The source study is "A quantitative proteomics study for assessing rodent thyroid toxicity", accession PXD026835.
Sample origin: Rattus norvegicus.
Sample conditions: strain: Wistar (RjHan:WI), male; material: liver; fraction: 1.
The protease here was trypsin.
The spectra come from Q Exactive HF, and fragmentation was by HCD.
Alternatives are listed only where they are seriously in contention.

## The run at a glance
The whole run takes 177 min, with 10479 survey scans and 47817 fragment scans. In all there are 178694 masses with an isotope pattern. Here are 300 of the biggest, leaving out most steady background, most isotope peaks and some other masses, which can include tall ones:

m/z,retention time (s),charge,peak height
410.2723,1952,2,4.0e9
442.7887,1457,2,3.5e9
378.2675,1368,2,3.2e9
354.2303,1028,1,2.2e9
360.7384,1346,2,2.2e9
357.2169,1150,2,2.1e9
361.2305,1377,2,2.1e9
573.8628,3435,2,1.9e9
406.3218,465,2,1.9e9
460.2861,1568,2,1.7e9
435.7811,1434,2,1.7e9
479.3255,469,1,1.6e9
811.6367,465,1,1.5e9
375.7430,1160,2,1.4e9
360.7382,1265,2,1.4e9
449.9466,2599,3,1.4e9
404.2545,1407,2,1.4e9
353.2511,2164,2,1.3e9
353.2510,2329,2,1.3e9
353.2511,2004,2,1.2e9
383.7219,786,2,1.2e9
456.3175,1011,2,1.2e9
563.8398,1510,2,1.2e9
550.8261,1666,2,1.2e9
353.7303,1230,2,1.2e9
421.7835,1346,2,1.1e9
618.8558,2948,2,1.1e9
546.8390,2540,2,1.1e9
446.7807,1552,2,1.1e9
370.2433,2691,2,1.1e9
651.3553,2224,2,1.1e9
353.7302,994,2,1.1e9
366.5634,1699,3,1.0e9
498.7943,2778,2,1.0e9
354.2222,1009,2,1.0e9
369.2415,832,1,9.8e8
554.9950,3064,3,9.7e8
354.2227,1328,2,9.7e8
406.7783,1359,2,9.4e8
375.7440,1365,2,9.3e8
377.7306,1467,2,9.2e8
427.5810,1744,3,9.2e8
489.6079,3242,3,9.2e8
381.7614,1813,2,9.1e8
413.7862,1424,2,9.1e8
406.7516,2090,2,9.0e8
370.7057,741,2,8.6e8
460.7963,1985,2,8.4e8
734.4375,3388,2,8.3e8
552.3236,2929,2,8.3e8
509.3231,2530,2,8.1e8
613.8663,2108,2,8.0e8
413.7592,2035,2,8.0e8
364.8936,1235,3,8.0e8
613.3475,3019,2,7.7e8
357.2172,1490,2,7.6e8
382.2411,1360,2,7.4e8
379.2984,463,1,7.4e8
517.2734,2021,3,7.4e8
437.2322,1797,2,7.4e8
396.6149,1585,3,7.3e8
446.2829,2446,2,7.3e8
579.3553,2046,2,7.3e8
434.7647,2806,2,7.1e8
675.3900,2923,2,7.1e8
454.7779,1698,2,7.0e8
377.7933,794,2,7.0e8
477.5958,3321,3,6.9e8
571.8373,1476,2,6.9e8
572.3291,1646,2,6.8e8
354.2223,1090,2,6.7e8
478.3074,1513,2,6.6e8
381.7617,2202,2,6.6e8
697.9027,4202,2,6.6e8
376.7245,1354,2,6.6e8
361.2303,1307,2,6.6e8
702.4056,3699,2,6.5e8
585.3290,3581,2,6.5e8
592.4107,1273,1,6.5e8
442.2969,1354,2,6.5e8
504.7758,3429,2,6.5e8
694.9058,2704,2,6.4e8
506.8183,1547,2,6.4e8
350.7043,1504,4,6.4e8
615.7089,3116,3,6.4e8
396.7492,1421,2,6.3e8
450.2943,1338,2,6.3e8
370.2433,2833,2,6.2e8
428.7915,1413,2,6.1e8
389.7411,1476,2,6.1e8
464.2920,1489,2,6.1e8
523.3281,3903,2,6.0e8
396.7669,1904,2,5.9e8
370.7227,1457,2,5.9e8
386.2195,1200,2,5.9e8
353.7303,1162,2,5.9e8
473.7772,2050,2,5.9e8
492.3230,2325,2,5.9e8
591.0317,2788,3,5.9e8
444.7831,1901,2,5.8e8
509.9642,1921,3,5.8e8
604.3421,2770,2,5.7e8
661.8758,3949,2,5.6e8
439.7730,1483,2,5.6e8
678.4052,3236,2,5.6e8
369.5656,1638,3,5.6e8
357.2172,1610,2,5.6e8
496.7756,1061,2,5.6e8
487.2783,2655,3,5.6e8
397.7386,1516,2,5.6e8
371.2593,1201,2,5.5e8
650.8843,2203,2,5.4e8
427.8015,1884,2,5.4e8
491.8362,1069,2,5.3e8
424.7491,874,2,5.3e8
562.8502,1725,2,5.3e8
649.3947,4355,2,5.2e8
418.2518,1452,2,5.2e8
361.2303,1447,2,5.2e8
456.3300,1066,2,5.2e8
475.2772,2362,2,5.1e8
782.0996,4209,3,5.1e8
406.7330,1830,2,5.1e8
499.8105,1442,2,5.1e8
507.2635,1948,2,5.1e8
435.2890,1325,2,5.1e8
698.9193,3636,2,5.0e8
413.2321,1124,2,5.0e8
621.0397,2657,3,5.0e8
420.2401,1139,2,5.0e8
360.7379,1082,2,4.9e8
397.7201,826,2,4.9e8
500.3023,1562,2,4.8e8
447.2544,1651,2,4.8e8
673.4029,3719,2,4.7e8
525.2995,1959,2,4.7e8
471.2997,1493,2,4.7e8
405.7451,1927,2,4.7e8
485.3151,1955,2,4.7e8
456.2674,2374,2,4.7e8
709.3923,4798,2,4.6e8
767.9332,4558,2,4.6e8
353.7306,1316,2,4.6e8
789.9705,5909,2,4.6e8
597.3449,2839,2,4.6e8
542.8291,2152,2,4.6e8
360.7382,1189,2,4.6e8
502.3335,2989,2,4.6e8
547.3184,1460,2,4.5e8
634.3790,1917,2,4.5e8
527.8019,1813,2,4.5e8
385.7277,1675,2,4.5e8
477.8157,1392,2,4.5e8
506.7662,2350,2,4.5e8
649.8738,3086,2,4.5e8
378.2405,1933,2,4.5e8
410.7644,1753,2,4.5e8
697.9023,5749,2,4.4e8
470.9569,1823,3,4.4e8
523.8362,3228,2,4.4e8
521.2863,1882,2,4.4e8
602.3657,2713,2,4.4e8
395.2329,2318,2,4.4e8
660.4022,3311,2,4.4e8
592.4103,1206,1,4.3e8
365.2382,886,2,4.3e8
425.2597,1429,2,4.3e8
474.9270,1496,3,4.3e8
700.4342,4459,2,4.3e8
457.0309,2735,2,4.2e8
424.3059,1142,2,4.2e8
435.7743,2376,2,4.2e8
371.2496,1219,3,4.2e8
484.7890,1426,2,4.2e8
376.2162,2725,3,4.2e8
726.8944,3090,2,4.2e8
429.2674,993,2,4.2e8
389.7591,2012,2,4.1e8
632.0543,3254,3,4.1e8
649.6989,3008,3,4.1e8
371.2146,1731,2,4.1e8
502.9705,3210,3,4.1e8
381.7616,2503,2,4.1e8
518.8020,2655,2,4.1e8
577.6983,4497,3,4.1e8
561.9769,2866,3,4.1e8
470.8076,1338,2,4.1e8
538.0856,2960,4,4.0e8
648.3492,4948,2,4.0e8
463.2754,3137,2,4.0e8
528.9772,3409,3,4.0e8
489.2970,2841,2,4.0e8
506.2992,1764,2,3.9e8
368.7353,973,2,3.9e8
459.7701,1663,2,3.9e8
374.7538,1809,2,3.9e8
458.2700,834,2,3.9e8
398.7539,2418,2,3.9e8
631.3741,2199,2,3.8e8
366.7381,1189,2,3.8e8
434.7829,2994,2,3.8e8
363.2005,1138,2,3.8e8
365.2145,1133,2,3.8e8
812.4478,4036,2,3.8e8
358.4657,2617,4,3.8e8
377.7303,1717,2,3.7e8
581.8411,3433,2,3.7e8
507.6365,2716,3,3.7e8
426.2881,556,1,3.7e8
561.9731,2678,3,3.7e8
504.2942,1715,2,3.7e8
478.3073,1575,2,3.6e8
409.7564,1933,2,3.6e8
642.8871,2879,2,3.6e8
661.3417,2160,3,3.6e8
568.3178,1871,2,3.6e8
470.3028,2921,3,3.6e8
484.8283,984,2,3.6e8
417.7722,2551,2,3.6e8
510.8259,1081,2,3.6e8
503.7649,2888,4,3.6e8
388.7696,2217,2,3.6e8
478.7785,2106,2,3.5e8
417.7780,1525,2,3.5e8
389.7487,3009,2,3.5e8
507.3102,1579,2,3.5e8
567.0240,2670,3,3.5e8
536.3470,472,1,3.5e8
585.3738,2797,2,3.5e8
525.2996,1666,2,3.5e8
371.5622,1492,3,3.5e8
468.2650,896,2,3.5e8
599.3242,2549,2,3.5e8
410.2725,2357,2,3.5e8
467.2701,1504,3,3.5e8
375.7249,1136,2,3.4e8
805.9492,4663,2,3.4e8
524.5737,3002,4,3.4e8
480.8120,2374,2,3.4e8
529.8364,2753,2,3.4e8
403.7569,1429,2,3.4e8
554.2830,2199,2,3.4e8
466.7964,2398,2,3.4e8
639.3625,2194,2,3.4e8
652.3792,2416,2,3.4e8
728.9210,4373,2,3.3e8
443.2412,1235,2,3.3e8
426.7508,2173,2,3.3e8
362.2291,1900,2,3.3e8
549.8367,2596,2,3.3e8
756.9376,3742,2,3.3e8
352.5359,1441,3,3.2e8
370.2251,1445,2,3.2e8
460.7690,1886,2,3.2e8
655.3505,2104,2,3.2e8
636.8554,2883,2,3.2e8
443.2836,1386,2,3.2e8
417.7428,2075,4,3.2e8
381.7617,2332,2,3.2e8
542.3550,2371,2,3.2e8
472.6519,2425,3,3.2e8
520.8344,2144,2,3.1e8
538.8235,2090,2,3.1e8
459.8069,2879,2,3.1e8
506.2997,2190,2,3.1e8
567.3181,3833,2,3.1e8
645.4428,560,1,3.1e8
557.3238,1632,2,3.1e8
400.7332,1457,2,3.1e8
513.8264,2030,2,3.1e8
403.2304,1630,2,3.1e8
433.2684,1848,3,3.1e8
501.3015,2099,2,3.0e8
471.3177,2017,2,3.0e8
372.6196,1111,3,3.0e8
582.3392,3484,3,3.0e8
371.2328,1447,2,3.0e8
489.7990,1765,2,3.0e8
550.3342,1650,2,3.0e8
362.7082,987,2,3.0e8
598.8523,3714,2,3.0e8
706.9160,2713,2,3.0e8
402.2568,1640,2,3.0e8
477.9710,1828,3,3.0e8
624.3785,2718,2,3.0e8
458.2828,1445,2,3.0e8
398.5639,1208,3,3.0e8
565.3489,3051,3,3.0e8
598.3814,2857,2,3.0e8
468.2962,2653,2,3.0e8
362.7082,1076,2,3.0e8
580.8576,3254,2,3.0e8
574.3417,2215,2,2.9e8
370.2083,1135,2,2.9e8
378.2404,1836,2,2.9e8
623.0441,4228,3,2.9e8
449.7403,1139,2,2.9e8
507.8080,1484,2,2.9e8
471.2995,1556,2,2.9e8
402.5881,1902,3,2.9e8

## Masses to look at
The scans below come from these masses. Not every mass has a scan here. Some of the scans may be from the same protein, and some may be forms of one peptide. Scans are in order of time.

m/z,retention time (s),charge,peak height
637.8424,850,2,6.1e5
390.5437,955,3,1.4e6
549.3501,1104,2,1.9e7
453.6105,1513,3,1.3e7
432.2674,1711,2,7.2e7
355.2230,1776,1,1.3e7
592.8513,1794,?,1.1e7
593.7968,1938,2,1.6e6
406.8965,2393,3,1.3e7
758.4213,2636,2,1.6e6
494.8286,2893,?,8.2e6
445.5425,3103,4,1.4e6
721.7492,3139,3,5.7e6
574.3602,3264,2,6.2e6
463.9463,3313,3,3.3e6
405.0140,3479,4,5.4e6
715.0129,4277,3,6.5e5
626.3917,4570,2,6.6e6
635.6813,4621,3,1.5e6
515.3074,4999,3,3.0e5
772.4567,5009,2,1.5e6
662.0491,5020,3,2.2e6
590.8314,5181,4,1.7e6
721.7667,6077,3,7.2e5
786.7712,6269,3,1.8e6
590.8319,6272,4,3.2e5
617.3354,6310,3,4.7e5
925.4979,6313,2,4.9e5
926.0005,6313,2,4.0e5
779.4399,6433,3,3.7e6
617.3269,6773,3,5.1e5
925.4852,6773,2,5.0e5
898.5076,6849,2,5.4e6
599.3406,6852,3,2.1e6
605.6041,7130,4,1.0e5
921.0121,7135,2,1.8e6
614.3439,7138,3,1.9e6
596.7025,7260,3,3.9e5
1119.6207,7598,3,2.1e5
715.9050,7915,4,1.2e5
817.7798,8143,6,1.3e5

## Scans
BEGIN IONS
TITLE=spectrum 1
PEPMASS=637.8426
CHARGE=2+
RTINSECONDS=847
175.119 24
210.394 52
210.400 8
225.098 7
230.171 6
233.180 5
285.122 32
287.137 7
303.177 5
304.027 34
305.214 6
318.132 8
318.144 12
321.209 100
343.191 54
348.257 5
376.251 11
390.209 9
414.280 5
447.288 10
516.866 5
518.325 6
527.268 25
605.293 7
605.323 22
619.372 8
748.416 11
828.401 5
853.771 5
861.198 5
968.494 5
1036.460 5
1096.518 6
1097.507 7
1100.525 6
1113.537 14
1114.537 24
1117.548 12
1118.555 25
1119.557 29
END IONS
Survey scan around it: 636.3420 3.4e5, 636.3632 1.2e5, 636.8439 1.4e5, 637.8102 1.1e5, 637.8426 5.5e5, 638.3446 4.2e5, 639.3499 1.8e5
Labelled peaks:
- 175.12: y1
- 303.18: y2
- 305.21: cleaved tag
- 348.26: a1
- 376.25: b1
- 390.21: y3
- 447.29: b2
- 518.33: b3
- 527.27: y4
- 619.37: b4
- 748.42: b5
- 828.40: y7
Suggested sequence: [TMTpro]-AAATEHSQR
Reliability: 0.99
Protein: 26S proteasome non-ATPase regulatory subunit 3 (Psmd3, A6HIT6)

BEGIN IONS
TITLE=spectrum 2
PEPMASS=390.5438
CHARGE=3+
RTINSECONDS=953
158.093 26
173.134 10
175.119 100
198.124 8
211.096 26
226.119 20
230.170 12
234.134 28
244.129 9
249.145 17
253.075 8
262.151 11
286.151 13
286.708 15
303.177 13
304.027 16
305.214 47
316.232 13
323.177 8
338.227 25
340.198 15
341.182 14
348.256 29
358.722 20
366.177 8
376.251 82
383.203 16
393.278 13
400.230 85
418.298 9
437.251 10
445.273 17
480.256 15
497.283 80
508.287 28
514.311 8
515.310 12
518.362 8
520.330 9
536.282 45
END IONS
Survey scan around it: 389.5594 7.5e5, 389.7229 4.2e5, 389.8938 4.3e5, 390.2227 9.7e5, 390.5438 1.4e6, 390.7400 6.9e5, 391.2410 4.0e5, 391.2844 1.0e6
Labelled peaks:
- 158.09: y1-NH3
- 175.12: y1
- 198.12: int(PQ-CO)
- 226.12: int(PQ)
- 249.15: y4(2+)
- 286.15: y2-NH3
- 303.18: y2
- 305.21: cleaved tag
- 348.26: a1
- 376.25: b1
- 383.20: y3-NH3
- 400.23: y3
- 480.26: y4-NH3
- 497.28: y4
- 508.29: a2
- 536.28: b2
Suggested sequence: [TMTpro]-AC[Carbamidomethyl]HPPQR
Reliability: 0.99
Protein: Phosphoinositide-3-kinase adaptor protein 1 (Pik3ap1, F1M784)

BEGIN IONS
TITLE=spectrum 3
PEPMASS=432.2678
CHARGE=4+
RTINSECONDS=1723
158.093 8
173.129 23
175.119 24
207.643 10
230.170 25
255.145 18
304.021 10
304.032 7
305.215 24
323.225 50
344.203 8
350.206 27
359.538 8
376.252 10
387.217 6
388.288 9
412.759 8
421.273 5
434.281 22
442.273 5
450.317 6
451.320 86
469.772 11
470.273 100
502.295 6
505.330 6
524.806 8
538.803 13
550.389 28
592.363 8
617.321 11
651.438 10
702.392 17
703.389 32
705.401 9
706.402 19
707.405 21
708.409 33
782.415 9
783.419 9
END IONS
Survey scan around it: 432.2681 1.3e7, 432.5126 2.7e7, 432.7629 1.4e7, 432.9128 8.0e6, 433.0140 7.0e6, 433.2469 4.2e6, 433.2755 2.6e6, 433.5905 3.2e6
Labelled peaks: none made
Suggested sequence: no confident match

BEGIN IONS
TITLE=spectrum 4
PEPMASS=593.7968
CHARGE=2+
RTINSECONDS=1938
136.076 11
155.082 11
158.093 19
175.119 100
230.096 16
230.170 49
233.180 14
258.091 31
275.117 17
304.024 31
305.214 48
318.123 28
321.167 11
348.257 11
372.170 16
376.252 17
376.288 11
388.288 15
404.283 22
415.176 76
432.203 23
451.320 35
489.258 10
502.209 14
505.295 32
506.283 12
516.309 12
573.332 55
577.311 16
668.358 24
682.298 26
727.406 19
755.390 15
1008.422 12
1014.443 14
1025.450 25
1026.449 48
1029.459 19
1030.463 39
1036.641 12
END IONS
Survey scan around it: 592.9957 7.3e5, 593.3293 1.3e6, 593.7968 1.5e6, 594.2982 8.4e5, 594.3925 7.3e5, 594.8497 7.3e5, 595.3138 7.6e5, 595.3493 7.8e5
Labelled peaks:
- 136.08: imm(Y)
- 158.09: y1-NH3
- 175.12: y1
- 305.21: cleaved tag
- 318.12: y2-NH3
- 348.26: a1
- 376.25: b1
- 415.18: y3-NH3
- 432.20: y3
- 502.21: y4-NH3
- 505.30: b2
- 668.36: b3
- 682.30: y5
- 755.39: b4
Suggested sequence: [TMTpro]-AEYSPC[Carbamidomethyl]R
Reliability: 0.98
Protein: Integrin alpha-IIb (Itga2b, A0A8I6GGN2)

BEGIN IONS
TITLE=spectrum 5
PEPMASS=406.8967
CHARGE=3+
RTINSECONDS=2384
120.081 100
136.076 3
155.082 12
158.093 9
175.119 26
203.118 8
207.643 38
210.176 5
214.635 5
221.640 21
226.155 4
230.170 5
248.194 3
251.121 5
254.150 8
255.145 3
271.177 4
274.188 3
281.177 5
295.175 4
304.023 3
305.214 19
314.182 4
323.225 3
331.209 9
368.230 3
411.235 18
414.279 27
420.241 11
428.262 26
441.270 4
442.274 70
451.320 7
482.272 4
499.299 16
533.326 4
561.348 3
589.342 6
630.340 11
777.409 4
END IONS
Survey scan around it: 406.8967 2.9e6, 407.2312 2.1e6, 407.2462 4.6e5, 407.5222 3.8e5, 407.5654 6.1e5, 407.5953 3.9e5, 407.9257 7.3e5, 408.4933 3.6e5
Labelled peaks:
- 120.08: imm(F)
- 155.08: int(PG)
- 158.09: y1-NH3
- 175.12: y1
- 214.64: y4(2+)
- 221.64: b1(2+)
- 254.15: int(PGV)
- 274.19: y2
- 295.18: b2(2+)
- 305.21: cleaved tag
- 314.18: y3-NH3
- 331.21: y3
- 411.24: y4-NH3
- 414.28: a1
- 428.26: y4
- 442.27: b1
- 482.27: y5-NH3
- 499.30: y5
- 561.35: a2
- 589.34: b2
- 630.34: y6
- 777.41: y7
Suggested sequence: [TMTpro]-HFMAPGVR
Reliability: 0.99
Protein: Acyl-coenzyme A thioesterase 2, mitochondrial (Acot2, O55171) (or a close relative)

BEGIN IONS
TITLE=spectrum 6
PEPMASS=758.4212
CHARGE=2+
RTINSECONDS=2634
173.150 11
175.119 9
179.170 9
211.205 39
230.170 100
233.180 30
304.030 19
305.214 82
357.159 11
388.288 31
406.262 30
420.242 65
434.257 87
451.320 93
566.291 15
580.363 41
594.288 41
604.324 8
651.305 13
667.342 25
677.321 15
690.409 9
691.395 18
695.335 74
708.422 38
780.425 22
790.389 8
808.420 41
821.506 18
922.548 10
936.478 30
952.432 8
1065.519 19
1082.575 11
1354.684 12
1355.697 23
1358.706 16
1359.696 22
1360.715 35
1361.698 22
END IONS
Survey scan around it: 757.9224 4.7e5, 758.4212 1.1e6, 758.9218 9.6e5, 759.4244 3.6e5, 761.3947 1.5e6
Labelled peaks:
- 305.21: cleaved tag
- 406.26: a1
- 434.26: b1
- 451.32: y1
- 566.29: a2
- 580.36: y2
- 594.29: b2
- 667.34: a3
- 677.32: b3-H2O
- 690.41: y3-H2O
- 691.40: y3-NH3
- 695.34: b3
- 708.42: y3
- 780.43: a4
- 808.42: b4
- 821.51: y4
- 922.55: y5
- 936.48: b5
- 1065.52: b6
- 1082.58: y6
Suggested sequence: [TMTpro]-EC[Carbamidomethyl]TIQEK[TMTpro]
Reliability: 0.99
Protein: PHD finger-like domain-containing protein 5A (Phf5a, P83871)

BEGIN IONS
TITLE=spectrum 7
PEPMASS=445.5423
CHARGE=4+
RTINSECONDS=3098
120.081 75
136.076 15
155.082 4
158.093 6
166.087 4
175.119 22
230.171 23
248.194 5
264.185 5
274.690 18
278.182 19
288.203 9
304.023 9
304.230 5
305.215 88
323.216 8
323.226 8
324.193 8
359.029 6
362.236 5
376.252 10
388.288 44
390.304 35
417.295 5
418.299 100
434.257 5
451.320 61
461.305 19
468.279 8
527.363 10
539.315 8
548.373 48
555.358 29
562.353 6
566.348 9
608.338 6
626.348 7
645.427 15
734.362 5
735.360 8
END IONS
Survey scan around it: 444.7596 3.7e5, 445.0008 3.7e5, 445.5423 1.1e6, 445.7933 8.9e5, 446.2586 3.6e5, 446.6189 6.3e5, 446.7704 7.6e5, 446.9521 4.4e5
Labelled peaks:
- 120.08: imm(F)
- 274.69: y2(2+)
- 278.18: b2(2+)
- 305.22: cleaved tag
- 323.22: y3(2+)
- 390.30: a1
- 418.30: b1
- 451.32: y1
- 527.36: a2
- 548.37: y2
- 555.36: b2
- 645.43: y3
Suggested sequence: [TMTpro]-IHFK[TMTpro]PPK[TMTpro]
Reliability: 0.99
Protein: Protein MIX23 (Mix23, A0A8I5ZWL7)

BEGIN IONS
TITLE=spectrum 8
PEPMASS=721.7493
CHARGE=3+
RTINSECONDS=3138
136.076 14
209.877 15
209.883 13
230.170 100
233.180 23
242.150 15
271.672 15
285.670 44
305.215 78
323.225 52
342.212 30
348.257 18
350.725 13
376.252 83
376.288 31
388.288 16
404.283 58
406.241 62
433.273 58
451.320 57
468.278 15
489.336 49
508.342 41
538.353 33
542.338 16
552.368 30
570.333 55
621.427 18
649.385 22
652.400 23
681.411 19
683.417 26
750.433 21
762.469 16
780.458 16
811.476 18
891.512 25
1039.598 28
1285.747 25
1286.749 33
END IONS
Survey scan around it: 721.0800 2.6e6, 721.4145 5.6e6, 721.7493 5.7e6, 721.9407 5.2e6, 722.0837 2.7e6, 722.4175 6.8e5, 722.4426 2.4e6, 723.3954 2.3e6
Labelled peaks:
- 285.67: b2(2+)
- 305.22: cleaved tag
- 342.21: b3(2+)
- 406.24: b4(2+)
- 433.27: b1
- 451.32: y1
- 468.28: y6(2+)
- 508.34: y2
- 542.34: a2
- 570.33: b2
- 621.43: y3
- 683.42: b3
- 811.48: b4
Suggested sequence: [TMTpro]-QHLQIQSSQADLGK[TMTpro] with an M+2 precursor
Reliability: 0.99
Protein: Glycine N-acyltransferase-like protein Keg1 (Keg1, Q9Z2Y0)

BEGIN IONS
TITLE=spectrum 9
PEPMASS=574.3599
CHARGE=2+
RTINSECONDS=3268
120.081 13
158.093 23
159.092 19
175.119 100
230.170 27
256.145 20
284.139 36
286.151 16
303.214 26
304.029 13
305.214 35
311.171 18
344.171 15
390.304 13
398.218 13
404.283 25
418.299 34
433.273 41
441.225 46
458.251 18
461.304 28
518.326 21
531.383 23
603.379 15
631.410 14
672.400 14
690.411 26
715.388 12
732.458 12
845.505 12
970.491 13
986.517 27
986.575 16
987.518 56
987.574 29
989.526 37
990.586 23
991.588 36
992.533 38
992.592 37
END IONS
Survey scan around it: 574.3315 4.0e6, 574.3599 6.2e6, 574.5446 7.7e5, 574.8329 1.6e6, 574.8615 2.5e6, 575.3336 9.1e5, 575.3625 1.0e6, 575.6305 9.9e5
Labelled peaks:
- 158.09: y1-NH3
- 175.12: y1
- 286.15: y2-NH3
- 305.21: cleaved tag
- 404.28: b1
- 518.33: b2
- 631.41: b3
- 732.46: b4
Suggested sequence: [TMTpro]-VNLTIQR
Reliability: 0.95
Protein: Glycine N-acyltransferase-like protein Keg1 (Keg1, Q9Z2Y0)

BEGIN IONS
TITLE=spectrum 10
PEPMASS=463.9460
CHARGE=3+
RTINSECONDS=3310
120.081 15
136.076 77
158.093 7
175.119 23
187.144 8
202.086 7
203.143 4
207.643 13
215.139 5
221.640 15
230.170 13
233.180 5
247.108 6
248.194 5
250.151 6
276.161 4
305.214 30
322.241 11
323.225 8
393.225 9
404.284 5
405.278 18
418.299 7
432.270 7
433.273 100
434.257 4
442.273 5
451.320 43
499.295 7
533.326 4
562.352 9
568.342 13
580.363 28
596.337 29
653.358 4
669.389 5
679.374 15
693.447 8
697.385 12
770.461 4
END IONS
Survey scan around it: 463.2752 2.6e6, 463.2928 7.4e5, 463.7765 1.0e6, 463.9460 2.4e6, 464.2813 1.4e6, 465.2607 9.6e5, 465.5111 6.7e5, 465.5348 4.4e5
Labelled peaks:
- 136.08: imm(Y)
- 305.21: cleaved tag
- 451.32: y1
- 562.35: y2-H2O
- 580.36: y2
- 669.39: a4
- 679.37: b4-H2O
- 693.45: y3
- 697.39: b4
Suggested sequence: [TMTpro]-ASYALEK[TMTpro]
Reliability: 0.50
Other possibilities: something unlisted 0.50
Protein: Trophinin (AABR07037520.1, M0R5Z6), if the peptide is right

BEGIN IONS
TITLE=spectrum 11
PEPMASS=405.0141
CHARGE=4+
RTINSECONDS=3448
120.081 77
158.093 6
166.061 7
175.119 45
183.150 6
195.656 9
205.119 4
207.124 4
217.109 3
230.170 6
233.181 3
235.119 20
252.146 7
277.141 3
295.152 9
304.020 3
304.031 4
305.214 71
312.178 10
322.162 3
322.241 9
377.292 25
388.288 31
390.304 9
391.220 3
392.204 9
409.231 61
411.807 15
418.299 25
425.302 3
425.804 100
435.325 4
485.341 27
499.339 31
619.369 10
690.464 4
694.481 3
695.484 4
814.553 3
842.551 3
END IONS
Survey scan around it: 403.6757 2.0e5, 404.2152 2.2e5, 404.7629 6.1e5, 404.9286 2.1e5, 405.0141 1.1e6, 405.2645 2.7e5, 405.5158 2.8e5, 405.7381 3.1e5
Labelled peaks: none made
Suggested sequence: no reliable match

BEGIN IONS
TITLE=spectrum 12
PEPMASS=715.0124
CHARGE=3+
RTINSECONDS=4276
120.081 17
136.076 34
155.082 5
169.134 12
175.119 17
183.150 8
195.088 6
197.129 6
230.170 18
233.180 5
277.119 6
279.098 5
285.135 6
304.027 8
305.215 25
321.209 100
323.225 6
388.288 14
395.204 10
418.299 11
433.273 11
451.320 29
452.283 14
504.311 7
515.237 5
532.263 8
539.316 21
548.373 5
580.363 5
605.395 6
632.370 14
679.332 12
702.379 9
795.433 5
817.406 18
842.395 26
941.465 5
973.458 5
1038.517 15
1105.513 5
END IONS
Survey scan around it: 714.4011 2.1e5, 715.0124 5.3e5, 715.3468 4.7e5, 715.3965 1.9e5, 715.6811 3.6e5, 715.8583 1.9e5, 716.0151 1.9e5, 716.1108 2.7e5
Labelled peaks:
- 120.08: imm(F)
- 136.08: imm(Y)
- 169.13: int(PV-CO)
- 175.12: y1
- 195.09: int(HG)
- 197.13: int(PV)
- 279.10: int(YD)
- 285.14: int(FH)
- 305.22: cleaved tag
- 395.20: y3
- 452.28: b1
- 515.24: y4-NH3
- 532.26: y4
- 539.32: b2
- 679.33: y5
- 702.38: b3
- 817.41: b4
- 842.40: y6
- 941.47: y7
- 973.46: b6-H2O
- 1038.52: y8
- 1105.51: b7
Suggested sequence: [TMTpro]-FSYDSSNPVYFHGYR
Reliability: 0.99
Protein: Integrin alpha-IIb (Itga2b, A0A8I6GGN2)

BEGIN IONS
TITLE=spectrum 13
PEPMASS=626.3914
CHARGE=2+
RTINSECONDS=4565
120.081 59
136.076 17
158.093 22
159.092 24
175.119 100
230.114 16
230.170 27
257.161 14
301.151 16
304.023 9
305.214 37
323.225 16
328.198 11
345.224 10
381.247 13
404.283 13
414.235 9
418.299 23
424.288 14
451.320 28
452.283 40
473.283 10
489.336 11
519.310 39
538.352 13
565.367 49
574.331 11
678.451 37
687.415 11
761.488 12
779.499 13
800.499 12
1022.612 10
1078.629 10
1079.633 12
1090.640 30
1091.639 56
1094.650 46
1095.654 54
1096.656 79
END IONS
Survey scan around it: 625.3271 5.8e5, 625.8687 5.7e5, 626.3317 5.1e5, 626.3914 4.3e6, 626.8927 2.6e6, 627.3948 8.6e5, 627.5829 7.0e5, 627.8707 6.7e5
Labelled peaks:
- 120.08: imm(F)
- 158.09: y1-NH3
- 175.12: y1
- 230.11: int(TQ)
- 257.16: y2-NH3
- 301.15: int(TQA)
- 305.21: cleaved tag
- 328.20: y3-NH3
- 345.22: y3
- 414.24: int(LTQA)
- 424.29: a1
- 452.28: b1
- 473.28: y4
- 565.37: b2
- 574.33: y5
- 678.45: b3
- 687.42: y6
- 761.49: b4-H2O
- 779.50: b4
- 800.50: y7
Suggested sequence: [TMTpro]-FLLTQAVR
Reliability: 0.99
Protein: 26S proteasome non-ATPase regulatory subunit 3 (Psmd3, A6HIT6)

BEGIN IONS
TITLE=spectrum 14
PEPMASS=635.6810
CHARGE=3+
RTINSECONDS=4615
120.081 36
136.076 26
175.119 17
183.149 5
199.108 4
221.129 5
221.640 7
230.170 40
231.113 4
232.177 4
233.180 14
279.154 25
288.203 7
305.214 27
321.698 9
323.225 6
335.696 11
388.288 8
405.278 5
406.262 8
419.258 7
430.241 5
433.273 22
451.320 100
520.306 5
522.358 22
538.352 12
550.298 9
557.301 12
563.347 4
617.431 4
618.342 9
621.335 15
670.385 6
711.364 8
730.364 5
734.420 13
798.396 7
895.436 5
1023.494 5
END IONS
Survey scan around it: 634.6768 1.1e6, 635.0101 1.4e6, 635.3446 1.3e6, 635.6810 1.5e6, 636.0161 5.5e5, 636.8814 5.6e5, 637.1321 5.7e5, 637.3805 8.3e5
Labelled peaks:
- 136.08: imm(Y)
- 175.12: y1
- 221.64: b1(2+)
- 279.15: b2(2+)
- 305.21: cleaved tag
- 335.70: b3(2+)
- 557.30: b2
- 670.39: b3
- 895.44: y7
- 1023.49: y9
Suggested sequence: [TMTpro]-HDLLVGAPLYMESR
Reliability: 0.98
Protein: Integrin alpha-IIb (Itga2b, A0A8I6GGN2)

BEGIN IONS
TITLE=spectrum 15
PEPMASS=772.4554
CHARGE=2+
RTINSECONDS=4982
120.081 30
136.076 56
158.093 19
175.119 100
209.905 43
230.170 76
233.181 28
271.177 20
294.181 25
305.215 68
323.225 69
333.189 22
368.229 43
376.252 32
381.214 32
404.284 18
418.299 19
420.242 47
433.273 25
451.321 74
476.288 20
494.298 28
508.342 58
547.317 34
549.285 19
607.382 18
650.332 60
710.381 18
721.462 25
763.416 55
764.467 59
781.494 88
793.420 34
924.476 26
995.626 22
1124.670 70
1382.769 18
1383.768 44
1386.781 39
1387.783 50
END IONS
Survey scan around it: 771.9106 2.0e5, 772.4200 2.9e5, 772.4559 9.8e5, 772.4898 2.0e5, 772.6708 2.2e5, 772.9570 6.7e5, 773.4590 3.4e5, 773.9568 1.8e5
Labelled peaks:
- 158.09: y1-NH3
- 175.12: y1
- 271.18: y2-NH3
- 294.18: int(PPV)
- 305.22: cleaved tag
- 381.21: int(PPVS)
- 420.24: b1
- 494.30: int(PPVSL)
- 549.29: b2
- 607.38: int(PPVSLL)
- 650.33: b3
- 763.42: b4
- 764.47: y7-NH3
- 781.49: y7
- 995.63: y9
- 1124.67: y10
Suggested sequence: [TMTpro]-DETIPPVSLLR
Reliability: 0.99
Protein: Acyl-coenzyme A thioesterase 2, mitochondrial (Acot2, O55171)

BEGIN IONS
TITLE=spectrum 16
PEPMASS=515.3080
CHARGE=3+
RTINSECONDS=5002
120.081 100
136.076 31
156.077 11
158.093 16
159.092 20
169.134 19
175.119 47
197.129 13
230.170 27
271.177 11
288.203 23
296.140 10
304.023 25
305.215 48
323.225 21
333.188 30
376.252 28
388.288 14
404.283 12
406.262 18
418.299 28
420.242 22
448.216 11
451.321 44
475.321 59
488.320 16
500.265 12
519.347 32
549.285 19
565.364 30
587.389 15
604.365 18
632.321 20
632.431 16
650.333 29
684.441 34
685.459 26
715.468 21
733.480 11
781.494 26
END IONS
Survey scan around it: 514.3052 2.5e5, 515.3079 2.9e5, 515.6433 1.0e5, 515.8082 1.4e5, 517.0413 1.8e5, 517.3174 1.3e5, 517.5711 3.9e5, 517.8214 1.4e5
The same neutral mass as scan 15, in a different charge state and at about the same time. Recurring here: that scan's b1, b2, b3, y1 and y7.
Labelled peaks:
- 158.09: y1-NH3
- 175.12: y1
- 271.18: y2-NH3
- 288.20: y2
- 305.22: cleaved tag
- 420.24: b1
- 488.32: y4
- 549.29: b2
- 587.39: y5
- 632.32: b3-H2O
- 650.33: b3
- 684.44: y6
- 781.49: y7
Suggested sequence: [TMTpro]-DETIPPVSLLR
Reliability: 0.99
Protein: Acyl-coenzyme A thioesterase 2, mitochondrial (Acot2, O55171)

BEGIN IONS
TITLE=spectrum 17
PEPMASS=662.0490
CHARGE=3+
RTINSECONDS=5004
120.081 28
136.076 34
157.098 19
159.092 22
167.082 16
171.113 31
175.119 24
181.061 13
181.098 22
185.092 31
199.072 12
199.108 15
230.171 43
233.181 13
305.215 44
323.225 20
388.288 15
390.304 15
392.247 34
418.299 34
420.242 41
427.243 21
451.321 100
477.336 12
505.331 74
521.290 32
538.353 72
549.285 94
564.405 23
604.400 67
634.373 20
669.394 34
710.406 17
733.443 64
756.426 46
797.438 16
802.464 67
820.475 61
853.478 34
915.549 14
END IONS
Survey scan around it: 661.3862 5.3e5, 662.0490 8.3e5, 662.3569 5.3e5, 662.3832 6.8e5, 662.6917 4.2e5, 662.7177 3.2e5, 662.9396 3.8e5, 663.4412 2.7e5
Labelled peaks:
- 157.10: int(PS-CO)
- 167.08: int(PS-H2O)
- 171.11: int(PT-CO)
- 181.10: int(PT-H2O)
- 185.09: int(PS)
- 199.11: int(PT)
- 305.22: cleaved tag
- 392.25: b1
- 427.24: y5(2+)
- 451.32: y1
- 477.34: a2
- 505.33: b2
- 538.35: y2
- 604.40: b3
- 669.39: y3
- 733.44: b4
- 756.43: y4
- 802.46: b5-H2O
- 820.48: b5
- 853.48: y5
- 915.55: b6-H2O
Suggested sequence: [TMTpro]-SLVESIPTPSMSK[TMTpro]
Reliability: 0.99
Protein: inorganic diphosphatase (Ppa2, D4A830)

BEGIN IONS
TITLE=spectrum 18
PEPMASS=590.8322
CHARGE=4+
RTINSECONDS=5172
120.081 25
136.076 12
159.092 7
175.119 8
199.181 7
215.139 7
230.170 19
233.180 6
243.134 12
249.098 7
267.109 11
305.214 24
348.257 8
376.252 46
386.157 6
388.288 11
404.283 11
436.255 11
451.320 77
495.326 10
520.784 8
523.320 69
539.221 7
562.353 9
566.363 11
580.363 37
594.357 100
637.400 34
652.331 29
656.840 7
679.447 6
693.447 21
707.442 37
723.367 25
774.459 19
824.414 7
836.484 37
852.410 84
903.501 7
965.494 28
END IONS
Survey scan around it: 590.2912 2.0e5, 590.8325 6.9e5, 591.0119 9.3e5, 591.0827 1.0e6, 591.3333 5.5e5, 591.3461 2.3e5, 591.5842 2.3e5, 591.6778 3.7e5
Labelled peaks:
- 120.08: imm(F)
- 159.09: imm(W)
- 215.14: int(LE-CO)
- 243.13: int(LE)
- 249.10: int(HE-H2O)
- 267.11: int(HE)
- 305.21: cleaved tag
- 348.26: a1
- 376.25: b1
- 451.32: y1
- 495.33: a2
- 520.78: y5(2+)
- 523.32: b2
- 566.36: a3
- 594.36: b3
- 637.40: y2
- 656.84: y8(2+)
- 679.45: a4
- 707.44: b4
- 774.46: y3
- 836.48: b5
- 903.50: y4
Suggested sequence: [TMTpro]-AFALEVINSAHEHWK[TMTpro]
Reliability: 0.99
Protein: inorganic diphosphatase (Ppa2, D4A830)

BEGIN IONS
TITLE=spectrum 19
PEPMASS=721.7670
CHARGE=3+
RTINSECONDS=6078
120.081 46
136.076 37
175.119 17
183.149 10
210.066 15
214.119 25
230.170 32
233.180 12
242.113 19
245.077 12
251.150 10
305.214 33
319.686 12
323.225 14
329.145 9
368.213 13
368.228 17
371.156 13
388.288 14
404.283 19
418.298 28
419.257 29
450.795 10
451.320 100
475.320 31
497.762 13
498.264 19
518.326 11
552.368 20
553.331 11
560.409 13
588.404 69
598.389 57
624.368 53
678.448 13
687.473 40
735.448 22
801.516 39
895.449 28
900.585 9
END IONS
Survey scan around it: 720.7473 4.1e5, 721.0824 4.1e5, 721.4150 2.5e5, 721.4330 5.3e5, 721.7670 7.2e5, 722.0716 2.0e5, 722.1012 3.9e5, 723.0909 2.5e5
Labelled peaks:
- 120.08: imm(F)
- 214.12: int(VN)
- 245.08: int(DE)
- 251.15: int(LH)
- 305.21: cleaved tag
- 329.15: int(NVD)
- 368.23: y3(2+)
- 418.30: b1
- 451.32: y1
- 475.32: b2
- 560.41: a3
- 588.40: b3
- 598.39: y2
- 687.47: b4
- 735.45: y3
- 801.52: b5
- 900.59: b6
Suggested sequence: [TMTpro]-LGIVNVDEAVLHFK[TMTpro] with an M+1 precursor
Reliability: 0.99
Protein: Phosphoinositide-3-kinase adaptor protein 1 (Pik3ap1, F1M784)

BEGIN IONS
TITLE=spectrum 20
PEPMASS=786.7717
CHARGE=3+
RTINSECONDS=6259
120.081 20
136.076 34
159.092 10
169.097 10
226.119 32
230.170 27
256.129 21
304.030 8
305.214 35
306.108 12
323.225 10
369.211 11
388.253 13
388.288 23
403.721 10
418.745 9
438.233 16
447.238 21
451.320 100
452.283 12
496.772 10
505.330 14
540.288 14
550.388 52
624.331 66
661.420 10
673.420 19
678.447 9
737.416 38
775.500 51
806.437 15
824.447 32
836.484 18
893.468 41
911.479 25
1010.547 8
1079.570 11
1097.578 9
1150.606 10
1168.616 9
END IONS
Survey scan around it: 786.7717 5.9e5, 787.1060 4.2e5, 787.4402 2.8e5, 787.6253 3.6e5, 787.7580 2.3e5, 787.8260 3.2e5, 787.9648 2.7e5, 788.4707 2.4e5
Labelled peaks:
- 120.08: imm(F)
- 226.12: int(PQ)
- 305.21: cleaved tag
- 388.25: y4(2+)
- 451.32: y1
- 452.28: b1
- 550.39: y2
- 624.33: b3
- 661.42: y3-NH3
- 678.45: y3
- 737.42: b4
- 775.50: y4
- 806.44: b5-H2O
- 824.45: b5
- 893.47: b6-H2O
- 911.48: b6
- 1010.55: b7
- 1079.57: b8-H2O
- 1097.58: b8
- 1150.61: b9-H2O
- 1168.62: b9
Suggested sequence: [TMTpro]-FGDLSSVSAIMGNPQVK[TMTpro]
Reliability: 0.99
Protein: Zero beta-globin (Q63011)

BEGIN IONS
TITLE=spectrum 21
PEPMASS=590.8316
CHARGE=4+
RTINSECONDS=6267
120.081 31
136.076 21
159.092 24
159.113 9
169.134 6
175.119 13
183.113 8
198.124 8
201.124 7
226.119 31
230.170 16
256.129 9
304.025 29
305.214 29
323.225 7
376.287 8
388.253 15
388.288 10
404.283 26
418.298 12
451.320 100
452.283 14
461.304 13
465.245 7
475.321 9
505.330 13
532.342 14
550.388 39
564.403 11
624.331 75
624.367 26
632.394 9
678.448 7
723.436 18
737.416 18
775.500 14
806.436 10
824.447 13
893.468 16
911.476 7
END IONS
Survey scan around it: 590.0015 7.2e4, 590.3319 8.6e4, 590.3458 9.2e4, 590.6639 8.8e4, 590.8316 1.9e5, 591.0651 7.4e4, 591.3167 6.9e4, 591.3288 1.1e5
Labelled peaks:
- 120.08: imm(F)
- 183.11: int(LS-H2O)
- 198.12: int(PQ-CO)
- 201.12: int(LS)
- 226.12: int(PQ)
- 305.21: cleaved tag
- 388.25: y4(2+)
- 451.32: y1
- 452.28: b1
- 550.39: y2
- 624.33: b3
- 678.45: y3
- 737.42: b4
- 775.50: y4
- 806.44: b5-H2O
- 824.45: b5
- 893.47: b6-H2O
- 911.48: b6
Suggested sequence: [TMTpro]-FGDLSSVSAIMGNPQVK[TMTpro] with an M+2 precursor
Reliability: 0.99
Protein: Zero beta-globin (Q63011)

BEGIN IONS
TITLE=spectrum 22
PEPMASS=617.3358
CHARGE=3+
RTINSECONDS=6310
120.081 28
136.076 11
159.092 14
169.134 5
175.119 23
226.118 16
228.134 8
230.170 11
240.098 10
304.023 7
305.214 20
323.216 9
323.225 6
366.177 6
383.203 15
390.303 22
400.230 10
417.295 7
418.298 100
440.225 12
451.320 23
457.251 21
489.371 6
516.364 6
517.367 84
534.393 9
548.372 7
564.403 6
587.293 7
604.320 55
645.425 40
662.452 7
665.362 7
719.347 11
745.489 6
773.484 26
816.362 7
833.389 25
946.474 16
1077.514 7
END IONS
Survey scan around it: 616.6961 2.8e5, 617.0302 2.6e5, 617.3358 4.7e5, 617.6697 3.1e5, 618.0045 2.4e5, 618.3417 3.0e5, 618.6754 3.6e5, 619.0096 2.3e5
Labelled peaks:
- 120.08: imm(F)
- 175.12: y1
- 226.12: int(PQ)
- 228.13: int(VQ)
- 305.21: cleaved tag
- 383.20: y3-NH3
- 390.30: a1
- 400.23: y3
- 418.30: b1
- 440.23: y4-NH3
- 457.25: y4
- 489.37: a2
- 517.37: b2
- 587.29: y5-NH3
- 604.32: y5
- 645.43: b3
- 719.35: y6
- 745.49: a4
- 773.48: b4
- 816.36: y7-NH3
- 833.39: y7
- 946.47: y8
- 1077.51: y9
Suggested sequence: [TMTpro]-LVQQMLNDFGPQR
Reliability: 0.99
Protein: Uroporphyrinogen decarboxylase (Urod, A0A9K3Y7K6)

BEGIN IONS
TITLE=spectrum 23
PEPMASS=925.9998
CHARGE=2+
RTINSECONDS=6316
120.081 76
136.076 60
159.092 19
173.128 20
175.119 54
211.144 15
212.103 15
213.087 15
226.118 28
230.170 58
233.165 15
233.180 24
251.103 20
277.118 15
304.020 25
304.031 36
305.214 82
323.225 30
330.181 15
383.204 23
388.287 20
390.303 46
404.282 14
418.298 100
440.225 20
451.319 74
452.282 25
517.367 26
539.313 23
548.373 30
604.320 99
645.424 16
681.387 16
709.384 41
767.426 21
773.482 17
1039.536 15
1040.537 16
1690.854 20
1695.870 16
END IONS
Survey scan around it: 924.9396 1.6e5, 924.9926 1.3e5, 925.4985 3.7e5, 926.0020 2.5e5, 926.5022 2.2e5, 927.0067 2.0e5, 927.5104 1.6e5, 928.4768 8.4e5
Labelled peaks:
- 120.08: imm(F)
- 175.12: y1
- 305.21: cleaved tag
- 383.20: y3-NH3
- 390.30: a1
- 418.30: b1
- 440.23: y4-NH3
- 517.37: b2
- 604.32: y5
- 645.42: b3
- 773.48: b4
Suggested sequence: [TMTpro]-LVQQMLNDFGPQR with an M+1 precursor
Reliability: 0.99
Protein: Uroporphyrinogen decarboxylase (Urod, A0A9K3Y7K6)

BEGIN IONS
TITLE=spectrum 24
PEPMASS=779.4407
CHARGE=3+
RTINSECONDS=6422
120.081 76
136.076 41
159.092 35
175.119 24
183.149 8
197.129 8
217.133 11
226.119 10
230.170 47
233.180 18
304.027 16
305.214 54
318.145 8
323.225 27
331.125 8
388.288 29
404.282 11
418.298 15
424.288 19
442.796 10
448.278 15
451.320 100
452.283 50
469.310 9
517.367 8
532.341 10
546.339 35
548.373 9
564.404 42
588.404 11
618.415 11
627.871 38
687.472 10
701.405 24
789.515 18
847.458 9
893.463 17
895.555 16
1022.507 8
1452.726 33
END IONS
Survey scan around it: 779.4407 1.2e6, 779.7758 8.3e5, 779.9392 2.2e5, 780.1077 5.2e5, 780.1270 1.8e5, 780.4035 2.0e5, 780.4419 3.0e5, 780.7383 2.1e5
Labelled peaks:
- 120.08: imm(F)
- 136.08: imm(Y)
- 159.09: imm(W)
- 175.12: y1
- 305.21: cleaved tag
- 318.15: int(PGY)
- 424.29: a1
- 442.80: b2(2+)
- 452.28: b1
- 893.46: y7
- 1022.51: y8
- 1452.73: y12
Suggested sequence: [TMTpro]-FK[TMTpro]PGYLEATVNWFR
Reliability: 0.90
Protein: inorganic diphosphatase (Ppa2, D4A830)

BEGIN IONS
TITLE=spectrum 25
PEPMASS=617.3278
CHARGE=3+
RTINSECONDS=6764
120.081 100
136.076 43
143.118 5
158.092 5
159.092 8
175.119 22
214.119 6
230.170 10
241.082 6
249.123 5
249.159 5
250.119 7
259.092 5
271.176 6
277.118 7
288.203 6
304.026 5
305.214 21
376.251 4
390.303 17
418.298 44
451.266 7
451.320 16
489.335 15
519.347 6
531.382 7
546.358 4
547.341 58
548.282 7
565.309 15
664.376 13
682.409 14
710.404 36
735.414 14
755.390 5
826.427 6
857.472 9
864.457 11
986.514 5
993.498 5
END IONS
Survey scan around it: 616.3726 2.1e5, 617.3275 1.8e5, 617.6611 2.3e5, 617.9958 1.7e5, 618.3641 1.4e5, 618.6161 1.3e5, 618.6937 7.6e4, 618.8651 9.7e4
Labelled peaks:
- 120.08: imm(F)
- 136.08: imm(Y)
- 158.09: y1-NH3
- 175.12: y1
- 214.12: int(VN)
- 241.08: int(EE-H2O)
- 249.12: int(FE-CO)
- 259.09: int(EE)
- 271.18: y2-NH3
- 277.12: int(FE)
- 288.20: y2
- 305.21: cleaved tag
- 390.30: a1
- 418.30: b1
- 451.27: y3
- 519.35: a2
- 547.34: b2
- 548.28: y4-NH3
- 565.31: y4
- 664.38: y5
- 682.41: a3
- 710.40: b3
- 735.41: y6
- 857.47: b4
- 864.46: y7
- 986.51: b5
- 993.50: y8
Suggested sequence: [TMTpro]-IEYFEEAVNYLR
Reliability: 0.99
Protein: Acyl-coenzyme A thioesterase 2, mitochondrial (Acot2, O55171) (or a close relative)

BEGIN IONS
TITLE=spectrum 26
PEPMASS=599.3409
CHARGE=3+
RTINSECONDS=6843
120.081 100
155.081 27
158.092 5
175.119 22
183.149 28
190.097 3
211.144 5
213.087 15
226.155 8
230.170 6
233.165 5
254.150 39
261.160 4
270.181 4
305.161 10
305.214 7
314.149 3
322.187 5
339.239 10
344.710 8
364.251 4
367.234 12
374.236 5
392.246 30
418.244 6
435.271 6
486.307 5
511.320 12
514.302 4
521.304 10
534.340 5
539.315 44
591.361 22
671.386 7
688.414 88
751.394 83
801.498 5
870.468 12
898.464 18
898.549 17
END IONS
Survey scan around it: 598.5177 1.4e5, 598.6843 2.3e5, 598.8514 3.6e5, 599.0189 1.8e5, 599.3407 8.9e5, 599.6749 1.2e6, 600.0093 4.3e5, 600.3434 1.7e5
Labelled peaks:
- 120.08: imm(F)
- 155.08: int(PG)
- 158.09: y1-NH3
- 175.12: y1
- 183.15: int(PI-CO)
- 211.14: int(PI)
- 213.09: int(PD)
- 233.17: int(LF-CO)
- 254.15: int(PGV)
- 261.16: int(LF)
- 270.18: int(GVL)
- 305.16: y2-NH3
- 305.21: cleaved tag
- 322.19: y2
- 344.71: y6(2+)
- 364.25: a1
- 367.23: int(IPGV)
- 392.25: b1
- 418.24: y3-NH3
- 435.27: y3
- 511.32: a2
- 514.30: int(PGVLF)
- 521.30: b2-H2O
- 534.34: y4
- 539.32: b2
- 591.36: y5
- 671.39: y6-NH3
- 688.41: y6
- 751.39: b4
- 801.50: y7
- 870.47: a5
- 898.46: b5
- 898.55: y8
Suggested sequence: [TMTpro]-SFPDFPIPGVLFR
Reliability: 0.99
Protein: Adenine phosphoribosyltransferase (Aprt, P36972)

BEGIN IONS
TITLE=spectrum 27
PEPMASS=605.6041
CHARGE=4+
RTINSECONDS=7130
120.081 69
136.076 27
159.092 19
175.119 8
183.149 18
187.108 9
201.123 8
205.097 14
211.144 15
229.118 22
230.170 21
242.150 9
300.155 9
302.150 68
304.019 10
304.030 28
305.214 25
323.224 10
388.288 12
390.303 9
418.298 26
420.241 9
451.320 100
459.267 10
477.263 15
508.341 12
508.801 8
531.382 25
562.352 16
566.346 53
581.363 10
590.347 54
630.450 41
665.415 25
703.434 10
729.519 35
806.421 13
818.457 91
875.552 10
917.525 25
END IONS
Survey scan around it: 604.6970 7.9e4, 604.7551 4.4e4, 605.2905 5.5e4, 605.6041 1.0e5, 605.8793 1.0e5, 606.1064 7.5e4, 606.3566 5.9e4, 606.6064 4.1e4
Labelled peaks:
- 183.15: int(PL-CO)
- 201.12: int(LD-CO)
- 211.14: int(PL)
- 229.12: int(LD)
- 242.15: int(LQ)
- 300.16: int(VEA)
- 305.21: cleaved tag
- 420.24: b1
- 451.32: y1
- 477.26: b2
- 562.35: a3
- 566.35: y2
- 590.35: b3
- 665.42: y3
- 703.43: b4
- 818.46: b5
- 875.55: y5
- 917.53: b6
Suggested sequence: [TMTpro]-DGLLDVVEALQSPLVDK[TMTpro]
Reliability: 0.99
Protein: Acyl-coenzyme A thioesterase 2, mitochondrial (Acot2, O55171)

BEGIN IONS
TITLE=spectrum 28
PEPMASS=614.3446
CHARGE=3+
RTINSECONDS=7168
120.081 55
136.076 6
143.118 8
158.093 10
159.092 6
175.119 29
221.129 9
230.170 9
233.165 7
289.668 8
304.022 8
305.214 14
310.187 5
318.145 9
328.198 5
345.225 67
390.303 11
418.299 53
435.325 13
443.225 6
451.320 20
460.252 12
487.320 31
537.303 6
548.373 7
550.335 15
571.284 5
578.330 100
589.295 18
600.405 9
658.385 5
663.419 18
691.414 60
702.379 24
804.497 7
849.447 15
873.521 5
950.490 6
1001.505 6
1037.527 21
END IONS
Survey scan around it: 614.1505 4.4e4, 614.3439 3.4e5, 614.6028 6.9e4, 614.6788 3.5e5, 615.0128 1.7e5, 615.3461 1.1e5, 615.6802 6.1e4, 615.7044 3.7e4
Labelled peaks:
- 120.08: imm(F)
- 158.09: y1-NH3
- 175.12: y1
- 305.21: cleaved tag
- 328.20: y3-NH3
- 345.23: y3
- 390.30: a1
- 418.30: b1
- 443.23: y4-NH3
- 460.25: y4
- 550.34: a2
- 571.28: y5-H2O
- 578.33: b2
- 589.30: y5
- 663.42: a3
- 691.41: b3
- 702.38: y6
- 804.50: b4
- 849.45: y7
- 873.52: b5-H2O
- 950.49: y8
- 1037.53: y9
Suggested sequence: [TMTpro]-LC[Carbamidomethyl]LISTFLEDGIR
Reliability: 0.99
Protein: Surfeit locus protein 1 (Surf4, A0A8L2UMZ7)

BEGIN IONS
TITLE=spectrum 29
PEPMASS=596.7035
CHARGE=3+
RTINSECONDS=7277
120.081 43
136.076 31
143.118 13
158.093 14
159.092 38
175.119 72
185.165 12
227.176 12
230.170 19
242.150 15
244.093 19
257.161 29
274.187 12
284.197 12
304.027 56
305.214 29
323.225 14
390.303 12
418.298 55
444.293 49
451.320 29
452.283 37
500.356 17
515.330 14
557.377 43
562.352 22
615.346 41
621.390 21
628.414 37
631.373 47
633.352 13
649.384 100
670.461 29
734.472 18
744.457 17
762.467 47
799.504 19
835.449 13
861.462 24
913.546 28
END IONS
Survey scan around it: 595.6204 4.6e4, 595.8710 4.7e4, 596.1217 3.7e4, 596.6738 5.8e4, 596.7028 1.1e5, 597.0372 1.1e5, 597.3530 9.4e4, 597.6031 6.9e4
Labelled peaks:
- 158.09: y1-NH3
- 175.12: y1
- 227.18: int(IL)
- 244.09: int(NE)
- 257.16: y2-NH3
- 274.19: y2
- 284.20: int(LIG)
- 305.21: cleaved tag
- 390.30: a1
- 418.30: b1
- 444.29: y4
- 557.38: y5
- 562.35: b3
- 621.39: a4
- 631.37: b4-H2O
- 649.38: b4
- 670.46: y6
- 734.47: a5
- 744.46: b5-H2O
- 762.47: b5
- 799.50: y7
- 913.55: y8
Suggested sequence: [TMTpro]-ISGSILNELIGLVR
Reliability: 0.99
Protein: Cullin-associated NEDD8-dissociated protein 1 (Cand1, P97536)

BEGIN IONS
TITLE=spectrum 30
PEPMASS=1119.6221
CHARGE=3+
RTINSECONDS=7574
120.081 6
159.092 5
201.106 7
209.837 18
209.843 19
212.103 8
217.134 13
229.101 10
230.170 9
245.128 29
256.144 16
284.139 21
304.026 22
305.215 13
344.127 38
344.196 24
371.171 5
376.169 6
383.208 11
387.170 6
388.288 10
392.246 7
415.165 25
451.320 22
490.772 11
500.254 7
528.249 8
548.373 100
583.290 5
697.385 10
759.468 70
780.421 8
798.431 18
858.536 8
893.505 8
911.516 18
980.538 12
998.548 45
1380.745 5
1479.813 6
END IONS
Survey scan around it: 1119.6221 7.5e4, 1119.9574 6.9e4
Labelled peaks: none made
Suggested sequence: no reliable match

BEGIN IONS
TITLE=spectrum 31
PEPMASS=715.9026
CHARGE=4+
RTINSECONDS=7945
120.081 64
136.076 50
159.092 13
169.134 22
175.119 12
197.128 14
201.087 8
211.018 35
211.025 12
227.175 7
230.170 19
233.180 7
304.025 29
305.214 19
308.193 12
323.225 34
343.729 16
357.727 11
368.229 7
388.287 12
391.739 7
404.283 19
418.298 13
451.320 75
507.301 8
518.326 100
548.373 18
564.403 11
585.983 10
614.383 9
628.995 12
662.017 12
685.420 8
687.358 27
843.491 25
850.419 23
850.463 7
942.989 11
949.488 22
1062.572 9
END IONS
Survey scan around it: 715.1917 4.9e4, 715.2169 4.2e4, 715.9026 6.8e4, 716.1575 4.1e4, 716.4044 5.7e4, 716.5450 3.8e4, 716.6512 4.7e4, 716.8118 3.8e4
Labelled peaks:
- 136.08: imm(Y)
- 159.09: imm(W)
- 175.12: y1
- 305.21: cleaved tag
- 404.28: b1
- 518.33: b2
- 687.36: y5
- 843.49: b5
- 850.42: y6
- 949.49: y7
- 1062.57: y8
Suggested sequence: [TMTpro]-VNPVEIGAESLASLLIVYPWTQR with an M+1 precursor
Reliability: 0.90
Protein: Zero beta-globin (Q63011)

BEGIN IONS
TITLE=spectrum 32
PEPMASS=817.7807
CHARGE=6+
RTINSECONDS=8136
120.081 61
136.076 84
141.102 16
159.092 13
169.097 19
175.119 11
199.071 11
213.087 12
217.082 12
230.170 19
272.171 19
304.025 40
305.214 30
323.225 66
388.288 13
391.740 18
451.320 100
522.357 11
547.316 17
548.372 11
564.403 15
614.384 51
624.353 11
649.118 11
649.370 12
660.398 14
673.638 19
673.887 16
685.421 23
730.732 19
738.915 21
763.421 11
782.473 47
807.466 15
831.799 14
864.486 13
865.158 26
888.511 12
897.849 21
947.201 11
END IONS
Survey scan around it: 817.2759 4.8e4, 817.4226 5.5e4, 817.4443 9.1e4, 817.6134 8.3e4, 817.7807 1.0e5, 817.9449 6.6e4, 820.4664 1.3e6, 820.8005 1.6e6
Labelled peaks: none made
Suggested sequence: not identified

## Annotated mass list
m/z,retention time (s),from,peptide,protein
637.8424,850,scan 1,[TMTpro]-AAATEHSQR,Psmd3
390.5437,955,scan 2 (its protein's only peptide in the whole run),[TMTpro]-AC[Carbamidomethyl]HPPQR,Pik3ap1 (rests on one peptide)
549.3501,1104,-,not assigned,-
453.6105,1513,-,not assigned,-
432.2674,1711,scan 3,not assigned,-
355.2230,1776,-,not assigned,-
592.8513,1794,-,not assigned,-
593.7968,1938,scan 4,[TMTpro]-AEYSPC[Carbamidomethyl]R,Itga2b
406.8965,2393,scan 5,[TMTpro]-HFMAPGVR,Acot2 (or a close relative)
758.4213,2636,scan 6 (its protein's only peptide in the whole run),[TMTpro]-EC[Carbamidomethyl]TIQEK[TMTpro],Phf5a (rests on one peptide)
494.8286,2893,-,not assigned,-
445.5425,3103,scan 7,[TMTpro]-IHFK[TMTpro]PPK[TMTpro],Mix23
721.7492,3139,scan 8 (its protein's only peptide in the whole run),[TMTpro]-QHLQIQSSQADLGK[TMTpro] with an M+2 precursor,Keg1 (rests on one peptide)
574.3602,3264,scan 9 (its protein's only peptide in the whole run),[TMTpro]-VNLTIQR,Keg1 (rests on one peptide)
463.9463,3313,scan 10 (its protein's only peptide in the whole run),[TMTpro]-ASYALEK[TMTpro] (uncertain),"Trophinin (M0R5Z6), if the peptide is right (rests on one peptide)"
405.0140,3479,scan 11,not assigned,-
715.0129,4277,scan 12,[TMTpro]-FSYDSSNPVYFHGYR,Itga2b
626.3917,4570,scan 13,[TMTpro]-FLLTQAVR,Psmd3
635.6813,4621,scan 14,[TMTpro]-HDLLVGAPLYMESR,Itga2b
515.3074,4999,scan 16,[TMTpro]-DETIPPVSLLR,Acot2
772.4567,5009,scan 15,[TMTpro]-DETIPPVSLLR,Acot2
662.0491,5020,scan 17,[TMTpro]-SLVESIPTPSMSK[TMTpro],Ppa2
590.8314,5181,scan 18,[TMTpro]-AFALEVINSAHEHWK[TMTpro],Ppa2
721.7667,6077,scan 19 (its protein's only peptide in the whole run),[TMTpro]-LGIVNVDEAVLHFK[TMTpro] with an M+1 precursor,Pik3ap1 (rests on one peptide)
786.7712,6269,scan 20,[TMTpro]-FGDLSSVSAIMGNPQVK[TMTpro],Zero beta-globin (Q63011)
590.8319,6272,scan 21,[TMTpro]-FGDLSSVSAIMGNPQVK[TMTpro] with an M+2 precursor,Zero beta-globin (Q63011)
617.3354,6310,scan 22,[TMTpro]-LVQQMLNDFGPQR,Urod
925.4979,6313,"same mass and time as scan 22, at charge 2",[TMTpro]-LVQQMLNDFGPQR,Urod
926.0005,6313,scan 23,[TMTpro]-LVQQMLNDFGPQR with an M+1 precursor,Urod
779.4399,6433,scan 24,[TMTpro]-FK[TMTpro]PGYLEATVNWFR,Ppa2
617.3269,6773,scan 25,[TMTpro]-IEYFEEAVNYLR,Acot2 (or a close relative)
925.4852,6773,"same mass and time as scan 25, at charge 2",[TMTpro]-IEYFEEAVNYLR,Acot2 (or a close relative)
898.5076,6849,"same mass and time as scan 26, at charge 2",[TMTpro]-SFPDFPIPGVLFR,Aprt
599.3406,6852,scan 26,[TMTpro]-SFPDFPIPGVLFR,Aprt
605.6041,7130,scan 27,[TMTpro]-DGLLDVVEALQSPLVDK[TMTpro],Acot2
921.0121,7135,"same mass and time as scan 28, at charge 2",[TMTpro]-LC[Carbamidomethyl]LISTFLEDGIR,Surf4
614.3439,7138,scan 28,[TMTpro]-LC[Carbamidomethyl]LISTFLEDGIR,Surf4
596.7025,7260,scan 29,[TMTpro]-ISGSILNELIGLVR,Cand1
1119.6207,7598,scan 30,not assigned,-
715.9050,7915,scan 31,[TMTpro]-VNPVEIGAESLASLLIVYPWTQR with an M+1 precursor,Zero beta-globin (Q63011)
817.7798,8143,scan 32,not assigned,-

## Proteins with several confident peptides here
- Scans 1 and 13: 2 peptides of 26S proteasome non-ATPase regulatory subunit 3 (Psmd3, A6HIT6). These scans cover residues 53-61 and 357-364 of its 530 residues.
- Scans 2 and 19: 2 peptides of Phosphoinositide-3-kinase adaptor protein 1 (Pik3ap1, F1M784). These scans cover residues 91-97 and 617-630 of its 812 residues.
- Scans 4, 12 and 14: 3 peptides of Integrin alpha-IIb (Itga2b, A0A8I6GGN2). These scans cover residues 172-178, 251-265 and 334-347 of its 1037 residues.
- Scans 5, 15, 16, 25 and 27: 4 peptides of Acyl-coenzyme A thioesterase 2, mitochondrial (Acot2, O55171). These scans cover residues 169-176, 246-257, 310-320 and 328-344 of its 453 residues. 2 of the peptides could also come from a close relative.
- Scans 8 and 9: 2 peptides of Glycine N-acyltransferase-like protein Keg1 (Keg1, Q9Z2Y0). These scans cover residues 99-112 and 267-273 of its 295 residues.
- Scans 17, 18 and 24: 3 peptides of inorganic diphosphatase (Ppa2, D4A830). These scans cover residues 221-234, 257-271 and 304-316 of its 329 residues.
- Scans 20, 21 and 31: 2 peptides of Zero beta-globin (Q63011). These scans cover residues 18-40 and 45-61 of its 146 residues.